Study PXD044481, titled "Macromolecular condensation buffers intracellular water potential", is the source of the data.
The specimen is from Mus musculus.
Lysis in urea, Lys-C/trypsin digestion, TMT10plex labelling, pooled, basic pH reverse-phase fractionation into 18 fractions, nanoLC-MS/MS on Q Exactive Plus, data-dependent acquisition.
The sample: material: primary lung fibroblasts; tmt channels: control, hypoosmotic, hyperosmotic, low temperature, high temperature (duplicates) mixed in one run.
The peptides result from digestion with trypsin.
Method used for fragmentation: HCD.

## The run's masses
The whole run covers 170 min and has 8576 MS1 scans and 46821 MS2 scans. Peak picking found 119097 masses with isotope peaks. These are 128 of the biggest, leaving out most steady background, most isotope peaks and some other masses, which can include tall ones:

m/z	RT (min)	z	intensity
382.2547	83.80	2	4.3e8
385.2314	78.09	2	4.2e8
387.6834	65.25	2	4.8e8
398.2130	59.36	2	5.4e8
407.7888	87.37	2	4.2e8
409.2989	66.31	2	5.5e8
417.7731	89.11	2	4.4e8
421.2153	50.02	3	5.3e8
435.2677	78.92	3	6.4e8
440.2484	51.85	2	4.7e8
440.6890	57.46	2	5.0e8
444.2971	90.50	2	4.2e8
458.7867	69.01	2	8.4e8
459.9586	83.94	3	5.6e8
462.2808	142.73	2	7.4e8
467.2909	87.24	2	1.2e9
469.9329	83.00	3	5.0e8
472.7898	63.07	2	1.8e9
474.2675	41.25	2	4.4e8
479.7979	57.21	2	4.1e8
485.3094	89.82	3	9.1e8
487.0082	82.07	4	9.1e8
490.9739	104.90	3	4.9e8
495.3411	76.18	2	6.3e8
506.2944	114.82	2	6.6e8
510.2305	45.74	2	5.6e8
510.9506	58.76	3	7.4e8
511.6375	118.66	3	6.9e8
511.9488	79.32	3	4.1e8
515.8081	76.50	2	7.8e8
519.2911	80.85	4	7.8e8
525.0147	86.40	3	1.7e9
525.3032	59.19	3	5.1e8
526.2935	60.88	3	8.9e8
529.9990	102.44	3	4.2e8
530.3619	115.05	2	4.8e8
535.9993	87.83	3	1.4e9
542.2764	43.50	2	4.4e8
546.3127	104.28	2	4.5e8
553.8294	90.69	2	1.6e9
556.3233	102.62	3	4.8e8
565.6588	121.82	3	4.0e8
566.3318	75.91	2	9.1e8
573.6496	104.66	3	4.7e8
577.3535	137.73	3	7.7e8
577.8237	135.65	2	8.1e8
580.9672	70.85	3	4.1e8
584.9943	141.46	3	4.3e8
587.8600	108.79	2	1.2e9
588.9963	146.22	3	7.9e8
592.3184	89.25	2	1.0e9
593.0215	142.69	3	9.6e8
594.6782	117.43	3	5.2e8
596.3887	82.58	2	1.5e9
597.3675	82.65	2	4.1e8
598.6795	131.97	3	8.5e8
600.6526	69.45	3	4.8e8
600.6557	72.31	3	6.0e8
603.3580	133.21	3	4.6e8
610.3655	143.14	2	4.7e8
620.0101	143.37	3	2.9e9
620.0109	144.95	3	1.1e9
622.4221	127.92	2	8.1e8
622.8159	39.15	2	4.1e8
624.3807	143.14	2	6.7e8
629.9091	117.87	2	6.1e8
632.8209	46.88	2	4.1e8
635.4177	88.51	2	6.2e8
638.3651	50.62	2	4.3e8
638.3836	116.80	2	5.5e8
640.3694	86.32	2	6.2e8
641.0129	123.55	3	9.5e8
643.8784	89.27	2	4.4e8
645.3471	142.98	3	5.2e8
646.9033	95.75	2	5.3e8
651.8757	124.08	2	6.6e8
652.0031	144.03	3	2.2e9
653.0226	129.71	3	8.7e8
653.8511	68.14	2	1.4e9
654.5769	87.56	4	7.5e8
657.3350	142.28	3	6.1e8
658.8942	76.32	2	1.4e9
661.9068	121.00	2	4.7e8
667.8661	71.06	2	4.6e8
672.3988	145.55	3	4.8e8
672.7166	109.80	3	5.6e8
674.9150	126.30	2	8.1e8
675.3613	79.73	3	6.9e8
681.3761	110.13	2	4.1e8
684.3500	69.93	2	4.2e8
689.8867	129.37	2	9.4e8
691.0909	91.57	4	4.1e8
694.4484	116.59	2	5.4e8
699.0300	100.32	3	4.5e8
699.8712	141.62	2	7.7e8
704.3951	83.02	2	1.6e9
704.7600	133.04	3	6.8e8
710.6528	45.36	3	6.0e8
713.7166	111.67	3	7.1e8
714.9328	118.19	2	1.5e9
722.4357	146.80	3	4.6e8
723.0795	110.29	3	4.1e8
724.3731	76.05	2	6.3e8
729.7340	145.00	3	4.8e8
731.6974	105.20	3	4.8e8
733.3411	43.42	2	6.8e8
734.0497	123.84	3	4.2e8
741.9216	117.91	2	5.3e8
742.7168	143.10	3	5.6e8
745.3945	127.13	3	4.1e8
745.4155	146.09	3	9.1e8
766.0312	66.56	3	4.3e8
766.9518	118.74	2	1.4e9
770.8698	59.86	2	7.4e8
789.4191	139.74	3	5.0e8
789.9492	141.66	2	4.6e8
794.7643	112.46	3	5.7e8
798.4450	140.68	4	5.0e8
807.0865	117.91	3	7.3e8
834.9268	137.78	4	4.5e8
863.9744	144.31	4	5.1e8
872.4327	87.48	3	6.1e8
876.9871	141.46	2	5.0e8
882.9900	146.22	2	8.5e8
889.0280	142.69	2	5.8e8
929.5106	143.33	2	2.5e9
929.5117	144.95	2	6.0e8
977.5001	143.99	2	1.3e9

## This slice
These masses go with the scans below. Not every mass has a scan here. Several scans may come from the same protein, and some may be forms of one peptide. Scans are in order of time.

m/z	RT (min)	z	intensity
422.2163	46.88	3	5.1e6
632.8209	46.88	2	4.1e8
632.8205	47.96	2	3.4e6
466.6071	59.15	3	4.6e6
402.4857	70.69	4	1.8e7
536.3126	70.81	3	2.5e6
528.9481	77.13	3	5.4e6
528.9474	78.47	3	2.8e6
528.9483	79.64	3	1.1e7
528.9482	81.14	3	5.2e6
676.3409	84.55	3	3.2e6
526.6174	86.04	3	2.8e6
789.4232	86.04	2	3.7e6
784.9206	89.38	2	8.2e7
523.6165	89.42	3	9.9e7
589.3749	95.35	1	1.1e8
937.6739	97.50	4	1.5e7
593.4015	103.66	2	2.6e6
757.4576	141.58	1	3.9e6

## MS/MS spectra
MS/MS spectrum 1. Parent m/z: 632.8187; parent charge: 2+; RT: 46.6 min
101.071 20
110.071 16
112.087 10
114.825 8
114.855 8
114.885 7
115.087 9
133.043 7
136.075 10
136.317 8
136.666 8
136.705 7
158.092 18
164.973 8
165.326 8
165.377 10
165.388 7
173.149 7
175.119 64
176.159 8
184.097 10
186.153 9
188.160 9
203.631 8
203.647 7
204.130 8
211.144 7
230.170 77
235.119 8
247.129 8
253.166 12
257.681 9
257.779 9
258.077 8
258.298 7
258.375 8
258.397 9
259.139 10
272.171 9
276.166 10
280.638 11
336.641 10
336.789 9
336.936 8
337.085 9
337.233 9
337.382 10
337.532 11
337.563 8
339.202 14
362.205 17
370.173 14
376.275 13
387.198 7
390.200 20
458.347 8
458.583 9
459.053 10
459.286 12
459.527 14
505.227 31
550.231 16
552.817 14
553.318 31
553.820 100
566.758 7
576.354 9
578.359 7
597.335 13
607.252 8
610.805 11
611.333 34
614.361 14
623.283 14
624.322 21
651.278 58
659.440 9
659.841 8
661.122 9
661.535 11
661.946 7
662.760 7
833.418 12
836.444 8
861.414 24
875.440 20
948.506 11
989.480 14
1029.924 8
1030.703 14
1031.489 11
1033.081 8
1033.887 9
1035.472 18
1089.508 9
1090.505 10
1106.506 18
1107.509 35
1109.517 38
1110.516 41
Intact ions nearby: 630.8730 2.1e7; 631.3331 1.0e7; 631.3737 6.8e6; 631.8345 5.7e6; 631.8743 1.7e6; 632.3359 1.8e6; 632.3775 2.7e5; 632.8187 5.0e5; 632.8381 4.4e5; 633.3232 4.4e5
Ions assigned: {"175.119": "y1+ +R", "276.166": "y2+ +T", "614.361": "y5+ +PLQ", "875.440": "y7+ +C[+57.0215]T", "390.200": "b1+ +[+229.1629]-C[+57.0215]", "550.231": "b2+ +C[+57.0215]", "651.278": "b3+ +T", "861.414": "b5+ +PL", "989.480": "b6+ +Q", "158.092": "y1-NH3+", "259.139": "y2-NH3+", "387.198": "y3-NH3+", "597.335": "y5-NH3+", "362.205": "a1+", "623.283": "a3+", "833.418": "a5+", "339.202": "int. PLQ", "101.071": "imm Q", "112.087": "imm R-NH3", "133.043": "imm C(cam)", "230.170": "whole tag"}
Top hit: [+229.1629]-C[+57.0215]C[+57.0215]TPLQTR
Confidence: 0.99
Source protein: CCN family member 1 (Ccn1, P18406)

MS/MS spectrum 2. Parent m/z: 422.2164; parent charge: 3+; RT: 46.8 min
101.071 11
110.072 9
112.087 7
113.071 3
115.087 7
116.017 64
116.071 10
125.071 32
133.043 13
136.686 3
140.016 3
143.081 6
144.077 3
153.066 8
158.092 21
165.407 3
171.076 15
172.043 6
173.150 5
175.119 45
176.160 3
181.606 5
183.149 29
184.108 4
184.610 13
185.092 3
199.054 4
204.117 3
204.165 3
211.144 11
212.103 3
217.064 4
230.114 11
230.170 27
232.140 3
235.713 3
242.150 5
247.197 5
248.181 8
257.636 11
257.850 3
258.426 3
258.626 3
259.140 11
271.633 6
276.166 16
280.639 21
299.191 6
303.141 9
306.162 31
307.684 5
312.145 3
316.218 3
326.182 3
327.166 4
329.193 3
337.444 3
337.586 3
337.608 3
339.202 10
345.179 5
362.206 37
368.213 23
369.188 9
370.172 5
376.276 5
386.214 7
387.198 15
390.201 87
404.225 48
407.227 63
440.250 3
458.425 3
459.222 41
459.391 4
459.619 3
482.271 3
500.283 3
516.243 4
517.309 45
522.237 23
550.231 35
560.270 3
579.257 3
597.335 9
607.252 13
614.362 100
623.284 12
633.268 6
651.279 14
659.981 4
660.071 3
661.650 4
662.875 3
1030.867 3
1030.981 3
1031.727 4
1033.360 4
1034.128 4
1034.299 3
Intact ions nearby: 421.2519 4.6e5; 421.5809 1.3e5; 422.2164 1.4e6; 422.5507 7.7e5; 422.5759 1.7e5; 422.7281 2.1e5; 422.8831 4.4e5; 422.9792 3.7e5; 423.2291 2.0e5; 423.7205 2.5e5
Same neutral mass as scan 1, in a different charge state and at about the same time. The peaks in common include scan 1's b1+, b2+, b3+, y1+, y2+ and y5+.
Ions assigned: {"175.119": "y1+ +R", "276.166": "y2+ +T", "404.225": "y3+ +Q", "517.309": "y4+ +L", "614.362": "y5+ +P", "307.684": "y5++", "390.201": "b1+ +[+229.1629]-C[+57.0215]", "550.231": "b2+ +C[+57.0215]", "651.279": "b3+ +T", "158.092": "y1-NH3+", "259.140": "y2-NH3+", "386.214": "y3-H2O+", "387.198": "y3-NH3+", "500.283": "y4-NH3+", "597.335": "y5-NH3+", "633.268": "b3-H2O+", "362.206": "a1+", "522.237": "a2+", "623.284": "a3+", "183.149": "int. PL-CO", "211.144": "int. PL", "212.103": "int. QT-H2O", "230.114": "int. QT", "242.150": "int. LQ", "339.202": "int. PLQ", "440.250": "int. TPLQ", "101.071": "imm Q", "112.087": "imm R-NH3", "133.043": "imm C(cam)", "230.170": "whole tag"}
Top hit: [+229.1629]-C[+57.0215]C[+57.0215]TPLQTR
Confidence: 0.99
Source protein: CCN family member 1 (Ccn1, P18406)

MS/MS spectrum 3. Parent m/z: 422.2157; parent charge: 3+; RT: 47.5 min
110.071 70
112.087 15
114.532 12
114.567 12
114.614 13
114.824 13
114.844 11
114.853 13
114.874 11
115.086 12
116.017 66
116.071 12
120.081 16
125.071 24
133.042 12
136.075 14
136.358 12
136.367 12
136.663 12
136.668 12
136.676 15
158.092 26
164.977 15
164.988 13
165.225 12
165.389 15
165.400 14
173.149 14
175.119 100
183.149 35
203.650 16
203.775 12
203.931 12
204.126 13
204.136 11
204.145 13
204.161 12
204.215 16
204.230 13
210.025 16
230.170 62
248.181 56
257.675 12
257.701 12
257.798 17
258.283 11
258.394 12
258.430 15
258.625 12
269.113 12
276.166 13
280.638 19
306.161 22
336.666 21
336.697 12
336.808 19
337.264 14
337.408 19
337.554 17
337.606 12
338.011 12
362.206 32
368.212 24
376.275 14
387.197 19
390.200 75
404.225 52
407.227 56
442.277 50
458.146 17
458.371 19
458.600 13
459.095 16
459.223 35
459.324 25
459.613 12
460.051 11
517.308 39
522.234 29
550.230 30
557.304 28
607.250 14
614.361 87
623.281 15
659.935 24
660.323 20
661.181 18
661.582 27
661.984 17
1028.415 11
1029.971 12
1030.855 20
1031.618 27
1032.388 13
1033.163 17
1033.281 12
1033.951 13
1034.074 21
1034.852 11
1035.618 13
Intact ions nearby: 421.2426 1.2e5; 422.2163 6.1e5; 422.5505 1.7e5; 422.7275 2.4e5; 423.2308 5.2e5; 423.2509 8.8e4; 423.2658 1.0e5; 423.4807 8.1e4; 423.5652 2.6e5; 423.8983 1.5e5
The same precursor as scan 2. The peaks in common include scan 2's b1+, b2+, y1+, y2+, y3+, y4+ and y5+.
Ions assigned: {"175.119": "y1+ +R", "276.166": "y2+ +T", "404.225": "y3+ +Q", "517.308": "y4+ +L", "614.361": "y5+ +P", "390.200": "b1+ +[+229.1629]-C[+57.0215]", "550.230": "b2+ +C[+57.0215]", "158.092": "y1-NH3+", "387.197": "y3-NH3+", "362.206": "a1+", "522.234": "a2+", "623.281": "a3+", "112.087": "imm R-NH3", "133.042": "imm C(cam)", "230.170": "whole tag"}
Top hit: [+229.1629]-C[+57.0215]C[+57.0215]TPLQTR
Confidence: 0.99
Source protein: CCN family member 1 (Ccn1, P18406)

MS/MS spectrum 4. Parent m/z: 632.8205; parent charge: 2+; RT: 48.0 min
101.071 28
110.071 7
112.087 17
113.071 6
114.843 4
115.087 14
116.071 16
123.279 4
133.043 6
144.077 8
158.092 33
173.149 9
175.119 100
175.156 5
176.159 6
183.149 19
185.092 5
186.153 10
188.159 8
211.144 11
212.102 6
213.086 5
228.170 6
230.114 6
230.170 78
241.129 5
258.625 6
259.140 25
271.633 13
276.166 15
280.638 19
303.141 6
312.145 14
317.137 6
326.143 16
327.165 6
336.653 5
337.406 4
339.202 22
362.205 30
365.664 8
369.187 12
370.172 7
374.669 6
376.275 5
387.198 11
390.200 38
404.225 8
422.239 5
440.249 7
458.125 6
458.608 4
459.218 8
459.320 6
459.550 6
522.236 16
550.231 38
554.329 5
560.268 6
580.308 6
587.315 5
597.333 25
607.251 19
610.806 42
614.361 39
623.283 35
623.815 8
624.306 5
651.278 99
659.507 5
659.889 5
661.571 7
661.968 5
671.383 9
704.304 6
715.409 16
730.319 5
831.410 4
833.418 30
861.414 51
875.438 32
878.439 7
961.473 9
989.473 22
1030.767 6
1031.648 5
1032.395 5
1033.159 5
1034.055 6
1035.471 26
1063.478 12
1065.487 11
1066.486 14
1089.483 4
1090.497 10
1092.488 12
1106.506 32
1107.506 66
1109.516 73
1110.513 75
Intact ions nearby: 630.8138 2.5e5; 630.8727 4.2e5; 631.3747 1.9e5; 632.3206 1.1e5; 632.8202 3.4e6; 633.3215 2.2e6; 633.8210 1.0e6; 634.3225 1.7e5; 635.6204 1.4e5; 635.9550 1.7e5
The same neutral mass as scan 2, in a different charge state. Shared peaks include scan 2's b1+, b2+, b3+, y1+, y2+, y3+ and y5+.
Ions assigned: {"175.119": "y1+ +R", "276.166": "y2+ +T", "404.225": "y3+ +Q", "614.361": "y5+ +PL", "715.409": "y6+ +T", "875.438": "y7+ +C[+57.0215]", "390.200": "b1+ +[+229.1629]-C[+57.0215]", "550.231": "b2+ +C[+57.0215]", "651.278": "b3+ +T", "861.414": "b5+ +PL", "989.473": "b6+ +Q", "158.092": "y1-NH3+", "259.140": "y2-NH3+", "387.198": "y3-NH3+", "597.333": "y5-NH3+", "730.319": "b4-H2O+", "362.205": "a1+", "522.236": "a2+", "623.283": "a3+", "833.418": "a5+", "961.473": "a6+", "623.815": "precursor-H2O++", "624.306": "precursor-NH3++", "339.202": "int. PLQ", "440.249": "int. TPLQ", "101.071": "imm Q", "112.087": "imm R-NH3", "133.043": "imm C(cam)", "230.170": "whole tag"}
Top hit: [+229.1629]-C[+57.0215]C[+57.0215]TPLQTR
Confidence: 0.99
Source protein: CCN family member 1 (Ccn1, P18406)

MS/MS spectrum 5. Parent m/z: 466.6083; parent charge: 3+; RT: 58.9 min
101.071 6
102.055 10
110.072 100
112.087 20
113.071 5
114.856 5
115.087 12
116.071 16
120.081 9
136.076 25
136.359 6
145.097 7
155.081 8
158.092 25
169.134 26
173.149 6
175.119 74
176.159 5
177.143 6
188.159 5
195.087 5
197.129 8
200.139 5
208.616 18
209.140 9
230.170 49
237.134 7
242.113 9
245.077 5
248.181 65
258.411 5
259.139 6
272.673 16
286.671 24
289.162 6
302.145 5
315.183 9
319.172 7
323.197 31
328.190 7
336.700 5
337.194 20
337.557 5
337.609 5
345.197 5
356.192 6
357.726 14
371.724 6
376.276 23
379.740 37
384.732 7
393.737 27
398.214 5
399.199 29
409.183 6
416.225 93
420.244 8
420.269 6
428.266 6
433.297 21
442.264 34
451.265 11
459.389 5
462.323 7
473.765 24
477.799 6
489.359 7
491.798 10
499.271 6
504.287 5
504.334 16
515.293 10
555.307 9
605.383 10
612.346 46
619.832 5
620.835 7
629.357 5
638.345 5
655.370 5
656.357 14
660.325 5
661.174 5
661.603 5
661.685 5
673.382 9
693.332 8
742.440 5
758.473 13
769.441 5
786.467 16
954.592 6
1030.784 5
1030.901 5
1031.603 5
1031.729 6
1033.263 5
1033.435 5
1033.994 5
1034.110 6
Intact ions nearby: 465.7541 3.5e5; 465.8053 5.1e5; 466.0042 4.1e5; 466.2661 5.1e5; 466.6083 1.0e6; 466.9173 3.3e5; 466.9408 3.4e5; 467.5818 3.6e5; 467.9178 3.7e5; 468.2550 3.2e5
Ions assigned: {"175.119": "y1+ +R", "319.172": "y3+ +GS", "416.225": "y4+ +P", "208.616": "y4++", "515.293": "y5+ +V", "612.346": "y6+ +P", "286.671": "b3++ +[+229.1629]-RGE", "673.382": "b4+ +T", "337.194": "b4++", "786.467": "b5+ +L", "393.737": "b5++", "442.264": "b6++ +P", "491.798": "b7++ +V", "158.092": "y1-NH3+", "302.145": "y3-NH3+", "398.214": "y4-H2O+", "399.199": "y4-NH3+", "555.307": "b3-NH3+", "655.370": "b4-H2O+", "656.357": "b4-NH3+", "328.190": "b4-H2O++", "769.441": "b5-NH3+", "384.732": "b5-H2O++", "758.473": "a5+", "242.113": "int. PGS", "102.055": "imm E", "112.087": "imm R-NH3", "230.170": "whole tag"}
Top hit: [+229.1629]-RGETLPVPGSR
Confidence: 0.99
Source protein: Peroxisomal ATPase PEX6 (Pex6, Q99LC9)

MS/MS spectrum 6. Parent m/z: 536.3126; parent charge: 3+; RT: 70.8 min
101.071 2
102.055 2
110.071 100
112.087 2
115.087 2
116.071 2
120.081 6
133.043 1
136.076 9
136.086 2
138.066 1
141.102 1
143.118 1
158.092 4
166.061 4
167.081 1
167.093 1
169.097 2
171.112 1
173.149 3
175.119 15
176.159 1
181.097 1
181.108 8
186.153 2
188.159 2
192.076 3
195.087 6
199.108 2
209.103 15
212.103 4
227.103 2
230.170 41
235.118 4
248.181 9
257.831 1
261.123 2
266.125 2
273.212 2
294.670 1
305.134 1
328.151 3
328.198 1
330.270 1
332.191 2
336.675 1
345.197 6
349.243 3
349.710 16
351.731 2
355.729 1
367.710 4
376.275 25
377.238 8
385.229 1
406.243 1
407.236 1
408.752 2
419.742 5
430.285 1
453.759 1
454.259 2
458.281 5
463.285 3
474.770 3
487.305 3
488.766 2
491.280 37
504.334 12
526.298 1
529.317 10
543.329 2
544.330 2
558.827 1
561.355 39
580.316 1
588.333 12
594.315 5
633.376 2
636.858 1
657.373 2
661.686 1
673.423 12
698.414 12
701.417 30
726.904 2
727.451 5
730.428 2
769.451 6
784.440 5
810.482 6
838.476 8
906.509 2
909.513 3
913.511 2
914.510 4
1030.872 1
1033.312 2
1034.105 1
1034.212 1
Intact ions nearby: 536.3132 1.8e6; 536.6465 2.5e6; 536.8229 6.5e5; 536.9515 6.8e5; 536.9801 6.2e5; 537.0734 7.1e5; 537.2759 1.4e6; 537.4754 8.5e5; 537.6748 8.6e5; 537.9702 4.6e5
Ions assigned: {"376.275": "y1+ +K[+229.1629]", "504.334": "y2+ +Q", "561.355": "y3+ +G", "698.414": "y4+ +H", "349.710": "y4++", "769.451": "y5+ +A", "385.229": "y5++", "906.509": "y6+ +H", "453.759": "y6++", "558.827": "y8++ +PL", "377.238": "b1+ +[+229.1629]-F", "491.280": "b2+ +N", "588.333": "b3+ +P", "701.417": "b4+ +L", "838.476": "b5+ +H", "419.742": "b5++", "909.513": "b6+ +A", "487.305": "y2-NH3+", "544.330": "y3-NH3+", "349.243": "a1+", "463.285": "a2+", "673.423": "a4+", "810.482": "a5+", "167.093": "int. HG-CO", "181.108": "int. HA-CO", "195.087": "int. HG", "209.103": "int. HA", "212.103": "int. NP", "266.125": "int. AHG", "101.071": "imm Q", "110.071": "imm H", "120.081": "imm F", "230.170": "whole tag"}
Top hit: [+229.1629]-FNPLHAHGQK[+229.1629]
Confidence: 0.99
Source protein: CCN family member 1 (Ccn1, P18406)

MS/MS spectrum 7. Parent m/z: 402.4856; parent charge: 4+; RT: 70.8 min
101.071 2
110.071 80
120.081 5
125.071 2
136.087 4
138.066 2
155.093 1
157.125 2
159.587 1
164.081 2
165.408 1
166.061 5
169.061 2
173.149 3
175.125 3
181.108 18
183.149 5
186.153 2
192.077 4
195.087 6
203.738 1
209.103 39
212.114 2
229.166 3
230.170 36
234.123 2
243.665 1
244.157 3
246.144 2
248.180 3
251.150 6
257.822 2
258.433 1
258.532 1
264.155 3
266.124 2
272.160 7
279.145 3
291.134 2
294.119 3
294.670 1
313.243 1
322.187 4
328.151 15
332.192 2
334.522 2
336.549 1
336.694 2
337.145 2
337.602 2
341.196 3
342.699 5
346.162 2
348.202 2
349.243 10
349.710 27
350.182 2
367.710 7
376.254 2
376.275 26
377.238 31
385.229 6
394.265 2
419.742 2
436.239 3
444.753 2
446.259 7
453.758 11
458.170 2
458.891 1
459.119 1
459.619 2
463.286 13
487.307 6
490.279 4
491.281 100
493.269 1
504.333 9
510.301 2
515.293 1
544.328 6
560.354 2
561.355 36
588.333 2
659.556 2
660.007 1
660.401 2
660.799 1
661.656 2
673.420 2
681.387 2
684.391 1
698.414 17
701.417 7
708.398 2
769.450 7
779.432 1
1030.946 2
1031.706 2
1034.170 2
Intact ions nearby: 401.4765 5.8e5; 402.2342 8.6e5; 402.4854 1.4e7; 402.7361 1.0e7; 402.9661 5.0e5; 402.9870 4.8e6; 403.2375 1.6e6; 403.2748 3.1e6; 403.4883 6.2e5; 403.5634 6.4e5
The same neutral mass as scan 6, at another charge and at about the same time. The peaks in common include scan 6's y1+, y2+, y3+, y4+, y4++, y5+, y5++ and y6++.
Ions assigned: {"376.275": "y1+ +K[+229.1629]", "504.333": "y2+ +Q", "561.355": "y3+ +G", "698.414": "y4+ +H", "349.710": "y4++", "769.450": "y5+ +A", "385.229": "y5++", "453.758": "y6++ +H", "510.301": "y7++ +L", "377.238": "b1+ +[+229.1629]-F", "491.281": "b2+ +N", "588.333": "b3+ +P", "701.417": "b4+ +L", "419.742": "b5++ +H", "487.307": "y2-NH3+", "244.157": "y2-NH3++", "544.328": "y3-NH3+", "681.387": "y4-NH3+", "341.196": "y4-NH3++", "684.391": "b4-NH3+", "446.259": "b6-H2O++", "349.243": "a1+", "463.286": "a2+", "673.420": "a4+", "181.108": "int. HA-CO", "195.087": "int. HG", "209.103": "int. HA", "251.150": "int. LH", "266.124": "int. AHG", "322.187": "int. LHA", "346.162": "int. HAH", "348.202": "int. PLH", "101.071": "imm Q", "110.071": "imm H", "120.081": "imm F", "230.170": "whole tag"}
Top hit: [+229.1629]-FNPLHAHGQK[+229.1629]
Confidence: 0.99
Source protein: CCN family member 1 (Ccn1, P18406)

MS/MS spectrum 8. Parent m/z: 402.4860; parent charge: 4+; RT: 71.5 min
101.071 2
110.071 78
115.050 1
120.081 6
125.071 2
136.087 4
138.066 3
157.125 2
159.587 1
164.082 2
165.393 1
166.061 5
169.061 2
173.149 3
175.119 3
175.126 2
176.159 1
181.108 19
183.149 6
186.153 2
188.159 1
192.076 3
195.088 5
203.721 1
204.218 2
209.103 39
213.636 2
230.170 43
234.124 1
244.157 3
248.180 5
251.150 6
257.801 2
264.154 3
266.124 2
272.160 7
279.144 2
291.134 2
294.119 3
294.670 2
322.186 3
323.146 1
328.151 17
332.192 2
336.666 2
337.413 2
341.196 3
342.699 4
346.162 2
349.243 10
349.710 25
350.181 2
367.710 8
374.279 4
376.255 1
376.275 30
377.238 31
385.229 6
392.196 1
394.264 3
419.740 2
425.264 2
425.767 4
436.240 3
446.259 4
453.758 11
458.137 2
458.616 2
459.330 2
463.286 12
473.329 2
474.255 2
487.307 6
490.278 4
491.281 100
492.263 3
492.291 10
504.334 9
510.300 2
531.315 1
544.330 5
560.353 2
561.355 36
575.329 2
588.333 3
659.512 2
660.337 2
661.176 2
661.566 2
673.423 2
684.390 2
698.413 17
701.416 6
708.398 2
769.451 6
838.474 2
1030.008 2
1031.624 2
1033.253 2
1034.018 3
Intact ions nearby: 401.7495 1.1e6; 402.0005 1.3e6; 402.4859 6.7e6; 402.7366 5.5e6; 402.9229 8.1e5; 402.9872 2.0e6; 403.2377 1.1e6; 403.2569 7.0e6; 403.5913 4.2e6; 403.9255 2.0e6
Same neutral mass as scan 6, at another charge. Shared peaks include scan 6's y1+, y2+, y3+, y4+, y4++, y5+, y5++ and y6++.
Ions assigned: {"376.275": "y1+ +K[+229.1629]", "504.334": "y2+ +Q", "561.355": "y3+ +G", "698.413": "y4+ +H", "349.710": "y4++", "769.451": "y5+ +A", "385.229": "y5++", "453.758": "y6++ +H", "510.300": "y7++ +L", "377.238": "b1+ +[+229.1629]-F", "491.281": "b2+ +N", "588.333": "b3+ +P", "701.416": "b4+ +L", "838.474": "b5+ +H", "419.740": "b5++", "487.307": "y2-NH3+", "244.157": "y2-NH3++", "544.330": "y3-NH3+", "341.196": "y4-NH3++", "474.255": "b2-NH3+", "684.390": "b4-NH3+", "446.259": "b6-H2O++", "349.243": "a1+", "463.286": "a2+", "673.423": "a4+", "181.108": "int. HA-CO", "195.088": "int. HG", "209.103": "int. HA", "251.150": "int. LH", "266.124": "int. AHG", "322.186": "int. LHA", "323.146": "int. HGQ", "346.162": "int. HAH", "101.071": "imm Q", "110.071": "imm H", "120.081": "imm F", "230.170": "whole tag"}
Top hit: [+229.1629]-FNPLHAHGQK[+229.1629]
Confidence: 0.99
Source protein: CCN family member 1 (Ccn1, P18406)

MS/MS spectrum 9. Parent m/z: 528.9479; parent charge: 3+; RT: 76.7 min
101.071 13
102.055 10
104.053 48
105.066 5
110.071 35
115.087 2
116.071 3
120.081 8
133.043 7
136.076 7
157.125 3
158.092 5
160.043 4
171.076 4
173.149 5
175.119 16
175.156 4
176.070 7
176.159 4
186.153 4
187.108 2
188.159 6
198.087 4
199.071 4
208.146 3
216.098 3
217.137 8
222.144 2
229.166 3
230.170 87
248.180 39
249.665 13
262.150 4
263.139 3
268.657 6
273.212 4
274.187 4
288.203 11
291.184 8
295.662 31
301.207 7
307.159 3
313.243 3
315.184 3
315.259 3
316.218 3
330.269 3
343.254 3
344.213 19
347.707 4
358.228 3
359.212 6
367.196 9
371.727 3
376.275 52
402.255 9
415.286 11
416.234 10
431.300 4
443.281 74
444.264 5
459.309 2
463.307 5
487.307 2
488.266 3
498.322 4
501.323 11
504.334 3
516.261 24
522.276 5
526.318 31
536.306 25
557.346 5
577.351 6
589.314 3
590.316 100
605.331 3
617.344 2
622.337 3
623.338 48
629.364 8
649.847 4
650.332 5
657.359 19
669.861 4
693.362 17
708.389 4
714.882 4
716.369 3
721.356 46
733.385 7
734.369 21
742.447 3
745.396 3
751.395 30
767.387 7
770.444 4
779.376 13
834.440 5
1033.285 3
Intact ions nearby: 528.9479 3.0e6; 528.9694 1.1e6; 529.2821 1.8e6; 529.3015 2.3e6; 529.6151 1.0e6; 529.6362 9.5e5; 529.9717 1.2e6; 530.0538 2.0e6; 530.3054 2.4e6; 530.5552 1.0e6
Ions assigned: {"376.275": "y1+ +K[+229.1629]", "536.306": "y2+ +C[+57.0215]", "268.657": "y2++", "623.338": "y3+ +S", "751.395": "y4+ +Q", "344.213": "b1+ +[+229.1629]-N", "443.281": "b2+ +V", "590.316": "b3+ +M[+15.9949]", "721.356": "b4+ +M", "834.440": "b5+ +I", "605.331": "y3-H2O+", "733.385": "y4-H2O+", "734.369": "y4-NH3+", "367.196": "y4-H2O++", "526.318": "b3-CH4SO+", "657.359": "b4-CH4SO+", "770.444": "b5-CH4SO+", "316.218": "a1+", "415.286": "a2+", "693.362": "a4+", "198.087": "int. QS-H2O", "216.098": "int. QS", "101.071": "imm Q", "104.053": "imm M", "133.043": "imm C(cam)", "230.170": "whole tag"}
Top hit: [+229.1629]-NVM[+15.9949]MIQSC[+57.0215]K[+229.1629]
Confidence: 0.99
Source protein: CCN family member 1 (Ccn1, P18406)

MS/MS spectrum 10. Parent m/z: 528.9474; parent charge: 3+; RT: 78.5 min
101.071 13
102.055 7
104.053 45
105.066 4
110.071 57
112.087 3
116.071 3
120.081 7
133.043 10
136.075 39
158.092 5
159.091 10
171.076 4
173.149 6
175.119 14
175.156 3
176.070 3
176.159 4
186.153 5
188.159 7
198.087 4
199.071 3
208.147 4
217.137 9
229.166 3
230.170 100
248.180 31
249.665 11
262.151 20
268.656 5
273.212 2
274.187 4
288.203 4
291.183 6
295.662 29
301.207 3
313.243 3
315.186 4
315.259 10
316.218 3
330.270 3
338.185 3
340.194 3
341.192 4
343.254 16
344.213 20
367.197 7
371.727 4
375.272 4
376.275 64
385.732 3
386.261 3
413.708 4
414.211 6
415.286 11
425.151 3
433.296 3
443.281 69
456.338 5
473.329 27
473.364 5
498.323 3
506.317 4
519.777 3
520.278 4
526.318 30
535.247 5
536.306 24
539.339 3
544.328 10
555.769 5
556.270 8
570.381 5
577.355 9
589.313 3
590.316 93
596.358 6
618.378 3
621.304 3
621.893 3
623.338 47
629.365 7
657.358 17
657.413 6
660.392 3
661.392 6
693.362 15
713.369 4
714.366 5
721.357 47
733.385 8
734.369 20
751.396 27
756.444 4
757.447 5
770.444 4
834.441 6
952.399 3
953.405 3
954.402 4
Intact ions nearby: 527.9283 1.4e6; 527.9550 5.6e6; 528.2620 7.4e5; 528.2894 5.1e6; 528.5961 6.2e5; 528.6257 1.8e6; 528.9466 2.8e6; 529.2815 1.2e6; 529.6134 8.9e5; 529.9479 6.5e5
Same precursor as scan 9, but 2 min later. The peaks in common include that scan's b3+, b4+, b5+, y1+, y2+, y2++, y3+ and y4+.
Ions assigned: {"376.275": "y1+ +K[+229.1629]", "536.306": "y2+ +C[+57.0215]", "268.656": "y2++", "623.338": "y3+ +S", "751.396": "y4+ +Q", "344.213": "b1+ +[+229.1629]-N", "443.281": "b2+ +V", "590.316": "b3+ +M[+15.9949]", "721.357": "b4+ +M", "834.441": "b5+ +I", "733.385": "y4-H2O+", "734.369": "y4-NH3+", "367.197": "y4-H2O++", "526.318": "b3-CH4SO+", "657.358": "b4-CH4SO+", "770.444": "b5-CH4SO+", "316.218": "a1+", "415.286": "a2+", "693.362": "a4+", "101.071": "imm Q", "104.053": "imm M", "133.043": "imm C(cam)", "230.170": "whole tag"}
Top hit: [+229.1629]-NVM[+15.9949]MIQSC[+57.0215]K[+229.1629]
Confidence: 0.99
Source protein: CCN family member 1 (Ccn1, P18406)

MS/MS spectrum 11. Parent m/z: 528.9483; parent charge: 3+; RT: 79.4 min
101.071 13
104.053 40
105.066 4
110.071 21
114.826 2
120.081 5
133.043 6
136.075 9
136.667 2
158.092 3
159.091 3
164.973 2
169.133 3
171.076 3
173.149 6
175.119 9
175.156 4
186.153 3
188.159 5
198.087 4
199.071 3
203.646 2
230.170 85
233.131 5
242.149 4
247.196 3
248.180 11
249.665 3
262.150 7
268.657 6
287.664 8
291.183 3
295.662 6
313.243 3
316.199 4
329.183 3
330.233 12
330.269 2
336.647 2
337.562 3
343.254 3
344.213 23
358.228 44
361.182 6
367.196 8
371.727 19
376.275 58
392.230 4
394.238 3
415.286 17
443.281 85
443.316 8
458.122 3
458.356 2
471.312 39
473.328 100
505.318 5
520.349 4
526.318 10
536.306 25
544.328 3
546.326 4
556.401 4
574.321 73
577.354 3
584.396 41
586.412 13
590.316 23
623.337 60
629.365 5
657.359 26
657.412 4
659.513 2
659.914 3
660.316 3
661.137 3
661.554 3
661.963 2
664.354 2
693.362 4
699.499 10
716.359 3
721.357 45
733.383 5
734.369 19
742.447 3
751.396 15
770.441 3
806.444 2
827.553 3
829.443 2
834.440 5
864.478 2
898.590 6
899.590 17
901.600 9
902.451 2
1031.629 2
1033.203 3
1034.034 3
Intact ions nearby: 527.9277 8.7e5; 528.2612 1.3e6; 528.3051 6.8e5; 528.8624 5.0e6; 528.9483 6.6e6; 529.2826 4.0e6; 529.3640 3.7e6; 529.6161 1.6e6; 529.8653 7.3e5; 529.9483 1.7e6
Same precursor as scan 9, but 3 min later. A modification may sit on another residue here, which would move the fragments between the two sites. Recurring here: that scan's b2+, b4+, b5+, y1+, y2+, y2++, y3+ and y4+.
Ions assigned: {"376.275": "y1+ +K[+229.1629]", "536.306": "y2+ +C[+57.0215]", "268.657": "y2++", "623.337": "y3+ +S", "751.396": "y4+ +Q", "864.478": "y5+ +I", "344.213": "b1+ +[+229.1629]-N", "443.281": "b2+ +V", "574.321": "b3+ +M", "721.357": "b4+ +M[+15.9949]", "834.440": "b5+ +I", "733.383": "y4-H2O+", "734.369": "y4-NH3+", "367.196": "y4-H2O++", "657.359": "b4-CH4SO+", "770.441": "b5-CH4SO+", "415.286": "a2+", "546.326": "a3+", "693.362": "a4+", "806.444": "a5+", "329.183": "int. IQS", "101.071": "imm Q", "104.053": "imm M", "133.043": "imm C(cam)", "230.170": "whole tag"}
Top hit: [+229.1629]-NVMM[+15.9949]IQSC[+57.0215]K[+229.1629]
Confidence: 0.75
Other contenders: [+229.1629]-NVM[+15.9949]MIQSC[+57.0215]K[+229.1629], 0.25
Too few site-determining ions to place the modification firmly.
Source protein: CCN family member 1 (Ccn1, P18406)

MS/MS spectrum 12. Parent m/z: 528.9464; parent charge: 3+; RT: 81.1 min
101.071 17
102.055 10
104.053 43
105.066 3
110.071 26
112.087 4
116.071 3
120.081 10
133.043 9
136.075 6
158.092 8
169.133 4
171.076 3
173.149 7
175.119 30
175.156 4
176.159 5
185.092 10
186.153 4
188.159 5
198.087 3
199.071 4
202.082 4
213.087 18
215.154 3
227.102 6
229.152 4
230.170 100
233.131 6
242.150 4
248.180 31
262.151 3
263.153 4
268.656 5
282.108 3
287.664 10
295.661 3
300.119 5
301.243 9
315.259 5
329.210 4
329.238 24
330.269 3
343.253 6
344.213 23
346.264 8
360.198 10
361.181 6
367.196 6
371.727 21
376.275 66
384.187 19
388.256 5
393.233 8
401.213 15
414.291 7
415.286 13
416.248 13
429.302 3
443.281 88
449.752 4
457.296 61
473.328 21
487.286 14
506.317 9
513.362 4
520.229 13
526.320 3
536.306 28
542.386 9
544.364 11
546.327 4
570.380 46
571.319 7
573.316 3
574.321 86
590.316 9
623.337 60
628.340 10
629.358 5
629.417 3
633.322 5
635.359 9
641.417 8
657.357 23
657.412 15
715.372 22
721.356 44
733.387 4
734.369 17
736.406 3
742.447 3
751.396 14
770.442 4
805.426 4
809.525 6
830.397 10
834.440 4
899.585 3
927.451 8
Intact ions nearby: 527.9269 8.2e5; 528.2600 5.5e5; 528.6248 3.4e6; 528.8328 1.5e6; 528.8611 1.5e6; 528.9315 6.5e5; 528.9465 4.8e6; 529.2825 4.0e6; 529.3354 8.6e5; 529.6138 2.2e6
The same precursor as scan 10, but 3 min later. A modification may sit on another residue here, which would move the fragments between the two sites. Recurring here: that scan's b2+, b4+, b5+, y1+, y2+, y2++, y3+ and y4+.
Ions assigned: {"376.275": "y1+ +K[+229.1629]", "536.306": "y2+ +C[+57.0215]", "268.656": "y2++", "623.337": "y3+ +S", "751.396": "y4+ +Q", "344.213": "b1+ +[+229.1629]-N", "443.281": "b2+ +V", "574.321": "b3+ +M", "721.356": "b4+ +M[+15.9949]", "834.440": "b5+ +I", "733.387": "y4-H2O+", "734.369": "y4-NH3+", "367.196": "y4-H2O++", "657.357": "b4-CH4SO+", "770.442": "b5-CH4SO+", "415.286": "a2+", "546.327": "a3+", "520.229": "int. MM[+15.9949]IQ", "101.071": "imm Q", "104.053": "imm M", "133.043": "imm C(cam)", "230.170": "whole tag"}
Top hit: [+229.1629]-NVMM[+15.9949]IQSC[+57.0215]K[+229.1629]
Confidence: 0.90
Other contenders: [+229.1629]-NVM[+15.9949]MIQSC[+57.0215]K[+229.1629], 0.05
Too few site-determining ions to place the modification firmly.
Source protein: CCN family member 1 (Ccn1, P18406)
Another precursor seems to contribute: [+229.1629]-VQISPDSGGLPER (3+, m/z 528.62): y1+ 175.119, y3+ 401.213, b2+ 457.296, b3+ 570.380, y5+ 571.319, y6+ 628.340, b4+ 657.412, y7+ 715.372, y8+ 830.397, y9+ 927.451

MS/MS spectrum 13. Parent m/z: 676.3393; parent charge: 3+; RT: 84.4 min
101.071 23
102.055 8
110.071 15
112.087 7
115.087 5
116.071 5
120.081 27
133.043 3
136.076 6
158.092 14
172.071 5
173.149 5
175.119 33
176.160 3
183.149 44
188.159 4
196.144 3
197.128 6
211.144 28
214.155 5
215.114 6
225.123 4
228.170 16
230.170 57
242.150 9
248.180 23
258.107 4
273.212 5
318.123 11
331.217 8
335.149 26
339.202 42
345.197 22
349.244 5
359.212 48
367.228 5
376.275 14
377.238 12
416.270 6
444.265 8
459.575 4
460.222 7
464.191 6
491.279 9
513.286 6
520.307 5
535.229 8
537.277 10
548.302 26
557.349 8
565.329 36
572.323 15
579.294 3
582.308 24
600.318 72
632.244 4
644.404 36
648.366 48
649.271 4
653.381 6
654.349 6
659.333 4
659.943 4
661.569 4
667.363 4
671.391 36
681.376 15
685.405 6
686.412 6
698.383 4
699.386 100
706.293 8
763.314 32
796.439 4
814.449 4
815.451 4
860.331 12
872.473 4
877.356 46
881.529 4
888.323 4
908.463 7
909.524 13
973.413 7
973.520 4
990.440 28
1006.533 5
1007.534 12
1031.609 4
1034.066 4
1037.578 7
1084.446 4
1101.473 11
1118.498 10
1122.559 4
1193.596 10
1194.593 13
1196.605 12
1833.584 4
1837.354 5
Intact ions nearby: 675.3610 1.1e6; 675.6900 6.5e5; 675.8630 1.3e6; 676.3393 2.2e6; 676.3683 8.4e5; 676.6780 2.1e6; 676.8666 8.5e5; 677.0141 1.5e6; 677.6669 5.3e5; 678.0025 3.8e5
Ions assigned: {"175.119": "y1+ +R", "335.149": "y2+ +C[+57.0215]", "464.191": "y3+ +E", "535.229": "y4+ +A", "649.271": "y5+ +N", "706.293": "y6+ +G", "763.314": "y7+ +G", "877.356": "y8+ +N", "990.440": "y9+ +L", "1118.498": "y10+ +Q", "359.212": "b1+ +[+229.1629]-E", "513.286": "b3+ +PG", "600.318": "b4+ +S", "699.386": "b5+ +V", "796.439": "b6+ +P", "909.524": "b7+ +L", "1037.578": "b8+ +Q", "158.092": "y1-NH3+", "318.123": "y2-NH3+", "632.244": "y5-NH3+", "860.331": "y8-NH3+", "973.413": "y9-NH3+", "1101.473": "y10-NH3+", "582.308": "b4-H2O+", "681.376": "b5-H2O+", "331.217": "a1+", "572.323": "a4+", "671.391": "a5+", "881.529": "a7+", "339.202": "int. PLQ", "101.071": "imm Q", "102.055": "imm E", "112.087": "imm R-NH3", "133.043": "imm C(cam)", "230.170": "whole tag"}
Top hit: [+229.1629]-EPGSVPLQLNGGNAEC[+57.0215]R
Confidence: 0.90
Source protein: Plasma membrane ascorbate-dependent reductase CYBRD1 (Cybrd1, Q925G2)

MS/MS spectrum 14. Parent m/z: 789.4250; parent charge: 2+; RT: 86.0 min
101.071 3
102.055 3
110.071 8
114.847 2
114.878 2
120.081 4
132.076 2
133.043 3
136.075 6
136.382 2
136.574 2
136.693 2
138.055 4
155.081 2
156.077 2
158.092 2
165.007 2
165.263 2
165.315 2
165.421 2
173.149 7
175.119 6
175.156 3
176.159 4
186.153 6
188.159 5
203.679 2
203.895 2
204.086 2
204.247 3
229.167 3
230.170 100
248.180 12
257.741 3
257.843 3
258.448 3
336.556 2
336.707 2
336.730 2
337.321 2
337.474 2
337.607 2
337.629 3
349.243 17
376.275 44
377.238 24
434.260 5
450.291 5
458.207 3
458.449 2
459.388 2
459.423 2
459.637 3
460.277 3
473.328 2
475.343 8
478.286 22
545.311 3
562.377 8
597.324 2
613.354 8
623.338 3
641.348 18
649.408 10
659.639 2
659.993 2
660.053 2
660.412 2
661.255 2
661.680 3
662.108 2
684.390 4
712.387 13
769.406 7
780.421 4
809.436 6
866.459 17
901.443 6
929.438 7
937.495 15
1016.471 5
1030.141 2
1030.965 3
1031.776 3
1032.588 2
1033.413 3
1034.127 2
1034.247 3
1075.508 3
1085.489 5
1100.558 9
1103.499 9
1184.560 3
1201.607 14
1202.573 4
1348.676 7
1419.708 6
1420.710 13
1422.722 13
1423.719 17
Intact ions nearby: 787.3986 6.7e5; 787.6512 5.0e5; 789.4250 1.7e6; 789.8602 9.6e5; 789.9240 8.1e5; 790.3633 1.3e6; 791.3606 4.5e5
Ions assigned: {"376.275": "y1+ +K[+229.1629]", "475.343": "y2+ +V", "562.377": "y3+ +S", "649.408": "y4+ +S", "809.436": "y5+ +C[+57.0215]", "866.459": "y6+ +G", "937.495": "y7+ +A", "1100.558": "y8+ +Y", "1201.607": "y9+ +T", "377.238": "b1+ +[+229.1629]-F", "478.286": "b2+ +T", "641.348": "b3+ +Y", "712.387": "b4+ +A", "769.406": "b5+ +G", "929.438": "b6+ +C[+57.0215]", "1016.471": "b7+ +S", "1103.499": "b8+ +S", "1202.573": "b9+ +V", "460.277": "b2-H2O+", "623.338": "b3-H2O+", "1085.489": "b8-H2O+", "1184.560": "b9-H2O+", "349.243": "a1+", "450.291": "a2+", "613.354": "a3+", "684.390": "a4+", "901.443": "a6+", "1075.508": "a8+", "780.421": "precursor-H2O++", "120.081": "imm F", "133.043": "imm C(cam)", "136.075": "imm Y", "230.170": "whole tag"}
Top hit: [+229.1629]-FTYAGC[+57.0215]SSVK[+229.1629]
Confidence: 0.99
Source protein: CCN family member 1 (Ccn1, P18406)

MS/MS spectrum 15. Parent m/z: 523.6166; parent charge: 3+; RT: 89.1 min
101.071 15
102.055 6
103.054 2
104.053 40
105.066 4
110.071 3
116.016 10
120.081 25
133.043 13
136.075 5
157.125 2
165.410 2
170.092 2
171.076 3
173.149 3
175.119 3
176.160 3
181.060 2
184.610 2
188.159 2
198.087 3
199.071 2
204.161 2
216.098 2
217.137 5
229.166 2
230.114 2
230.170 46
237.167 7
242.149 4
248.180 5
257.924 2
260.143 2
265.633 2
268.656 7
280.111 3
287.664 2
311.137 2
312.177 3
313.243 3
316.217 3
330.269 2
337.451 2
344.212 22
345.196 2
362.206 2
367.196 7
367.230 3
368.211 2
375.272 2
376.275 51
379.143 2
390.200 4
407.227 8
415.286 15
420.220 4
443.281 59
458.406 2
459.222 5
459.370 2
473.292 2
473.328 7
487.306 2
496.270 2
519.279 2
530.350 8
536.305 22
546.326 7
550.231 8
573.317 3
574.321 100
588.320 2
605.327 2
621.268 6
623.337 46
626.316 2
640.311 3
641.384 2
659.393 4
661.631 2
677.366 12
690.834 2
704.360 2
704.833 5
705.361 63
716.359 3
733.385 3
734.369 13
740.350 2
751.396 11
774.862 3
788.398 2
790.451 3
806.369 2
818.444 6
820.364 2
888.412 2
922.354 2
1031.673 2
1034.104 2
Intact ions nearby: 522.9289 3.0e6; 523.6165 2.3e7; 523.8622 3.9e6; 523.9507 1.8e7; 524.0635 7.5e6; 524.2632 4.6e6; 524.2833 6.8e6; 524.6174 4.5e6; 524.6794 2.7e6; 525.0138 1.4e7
Relative to scan 12, the neutral mass is about 15.99 Da lighter. Recurring here: scan 12's b1+, b2+, b3+, y1+, y2+, y2++, y3+ and y4+. Moved by the same mass: scan 12's b4+ to 705.361, b5+ to 818.444.
Ions assigned: {"376.275": "y1+ +K[+229.1629]", "536.305": "y2+ +C[+57.0215]", "268.656": "y2++", "623.337": "y3+ +S", "751.396": "y4+ +Q", "344.212": "b1+ +[+229.1629]-N", "443.281": "b2+ +V", "574.321": "b3+ +M", "705.361": "b4+ +M", "818.444": "b5+ +I", "519.279": "y2-NH3+", "260.143": "y2-NH3++", "605.327": "y3-H2O+", "733.385": "y4-H2O+", "734.369": "y4-NH3+", "367.196": "y4-H2O++", "316.217": "a1+", "415.286": "a2+", "546.326": "a3+", "677.366": "a4+", "790.451": "a5+", "198.087": "int. QS-H2O", "216.098": "int. QS", "242.149": "int. IQ", "101.071": "imm Q", "104.053": "imm M", "133.043": "imm C(cam)", "230.170": "whole tag"}
Top hit: [+229.1629]-NVMMIQSC[+57.0215]K[+229.1629]
Confidence: 0.99
Source protein: CCN family member 1 (Ccn1, P18406)

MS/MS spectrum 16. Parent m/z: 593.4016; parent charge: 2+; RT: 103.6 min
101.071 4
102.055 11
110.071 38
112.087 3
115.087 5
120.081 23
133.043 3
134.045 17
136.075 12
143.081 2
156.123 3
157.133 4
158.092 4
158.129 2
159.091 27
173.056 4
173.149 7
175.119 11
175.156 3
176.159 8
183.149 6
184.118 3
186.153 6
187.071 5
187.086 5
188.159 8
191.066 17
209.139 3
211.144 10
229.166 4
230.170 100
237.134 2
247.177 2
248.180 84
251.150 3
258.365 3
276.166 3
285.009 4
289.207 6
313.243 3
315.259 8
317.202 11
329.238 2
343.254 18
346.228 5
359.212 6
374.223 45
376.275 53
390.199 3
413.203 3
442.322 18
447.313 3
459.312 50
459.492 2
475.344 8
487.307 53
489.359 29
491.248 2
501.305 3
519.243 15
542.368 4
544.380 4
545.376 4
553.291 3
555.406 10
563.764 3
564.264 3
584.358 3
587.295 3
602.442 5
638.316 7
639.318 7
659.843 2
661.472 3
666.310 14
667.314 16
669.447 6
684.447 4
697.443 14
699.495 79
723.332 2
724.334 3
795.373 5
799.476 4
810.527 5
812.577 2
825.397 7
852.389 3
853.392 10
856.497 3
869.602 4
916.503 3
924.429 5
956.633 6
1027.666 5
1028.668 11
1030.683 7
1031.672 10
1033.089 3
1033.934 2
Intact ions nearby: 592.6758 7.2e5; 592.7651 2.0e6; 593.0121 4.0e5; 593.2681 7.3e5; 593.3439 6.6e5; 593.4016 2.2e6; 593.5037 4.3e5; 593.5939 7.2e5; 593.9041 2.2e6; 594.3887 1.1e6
Ions assigned: {"376.275": "y1+ +K[+229.1629]", "489.359": "y2+ +I", "602.442": "y3+ +I", "699.495": "y4+ +P", "812.577": "y5+ +I", "869.602": "y6+ +G", "317.202": "b1+ +[+229.1629]-S", "374.223": "b2+ +G", "487.307": "b3+ +I", "584.358": "b4+ +P", "697.443": "b5+ +I", "810.527": "b6+ +I", "289.207": "a1+", "346.228": "a2+", "459.312": "a3+", "669.447": "a5+", "230.170": "whole tag"}
Top hit: [+229.1629]-SGIPIIK[+229.1629]
Confidence: 0.80
Other contenders: [+229.1629]-SGLPLIK[+229.1629], 0.15
The sequence fits with Ile and with Leu.
Source protein: Son of sevenless homolog 2 (Sos2, Q02384) (or a close relative)

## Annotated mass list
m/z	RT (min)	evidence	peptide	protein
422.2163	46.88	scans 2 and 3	[+229.1629]-C[+57.0215]C[+57.0215]TPLQTR	Ccn1
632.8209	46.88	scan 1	[+229.1629]-C[+57.0215]C[+57.0215]TPLQTR	Ccn1
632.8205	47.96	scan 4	[+229.1629]-C[+57.0215]C[+57.0215]TPLQTR	Ccn1
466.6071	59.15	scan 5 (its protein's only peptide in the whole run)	[+229.1629]-RGETLPVPGSR	Pex6 (rests on one peptide)
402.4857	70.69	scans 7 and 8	[+229.1629]-FNPLHAHGQK[+229.1629]	Ccn1
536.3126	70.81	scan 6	[+229.1629]-FNPLHAHGQK[+229.1629]	Ccn1
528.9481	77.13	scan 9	[+229.1629]-NVM[+15.9949]MIQSC[+57.0215]K[+229.1629]	Ccn1
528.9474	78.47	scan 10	[+229.1629]-NVM[+15.9949]MIQSC[+57.0215]K[+229.1629]	Ccn1
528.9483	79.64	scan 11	[+229.1629]-NVMM[+15.9949]IQSC[+57.0215]K[+229.1629] (site uncertain)	Ccn1
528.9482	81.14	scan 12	[+229.1629]-NVMM[+15.9949]IQSC[+57.0215]K[+229.1629] (site uncertain)	Ccn1
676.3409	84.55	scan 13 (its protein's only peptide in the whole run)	[+229.1629]-EPGSVPLQLNGGNAEC[+57.0215]R	Cybrd1 (rests on one peptide)
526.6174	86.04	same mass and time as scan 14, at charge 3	[+229.1629]-FTYAGC[+57.0215]SSVK[+229.1629]	Ccn1
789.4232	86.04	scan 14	[+229.1629]-FTYAGC[+57.0215]SSVK[+229.1629]	Ccn1
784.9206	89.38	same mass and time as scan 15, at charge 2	[+229.1629]-NVMMIQSC[+57.0215]K[+229.1629]	Ccn1
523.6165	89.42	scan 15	[+229.1629]-NVMMIQSC[+57.0215]K[+229.1629]	Ccn1
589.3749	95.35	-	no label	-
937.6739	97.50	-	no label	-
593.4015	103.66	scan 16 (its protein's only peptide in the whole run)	[+229.1629]-SGIPIIK[+229.1629] (I or L uncertain)	Sos2 (or a close relative) (rests on one peptide)
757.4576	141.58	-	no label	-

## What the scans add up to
- Scans 1, 2, 3, 4, 6, 7, 8, 9, 10, 11, 12, 14 and 15: 4 peptides of CCN family member 1 (Ccn1, P18406). These scans cover residues 217-226, 296-305, 320-327 and 344-352 of its 379 residues.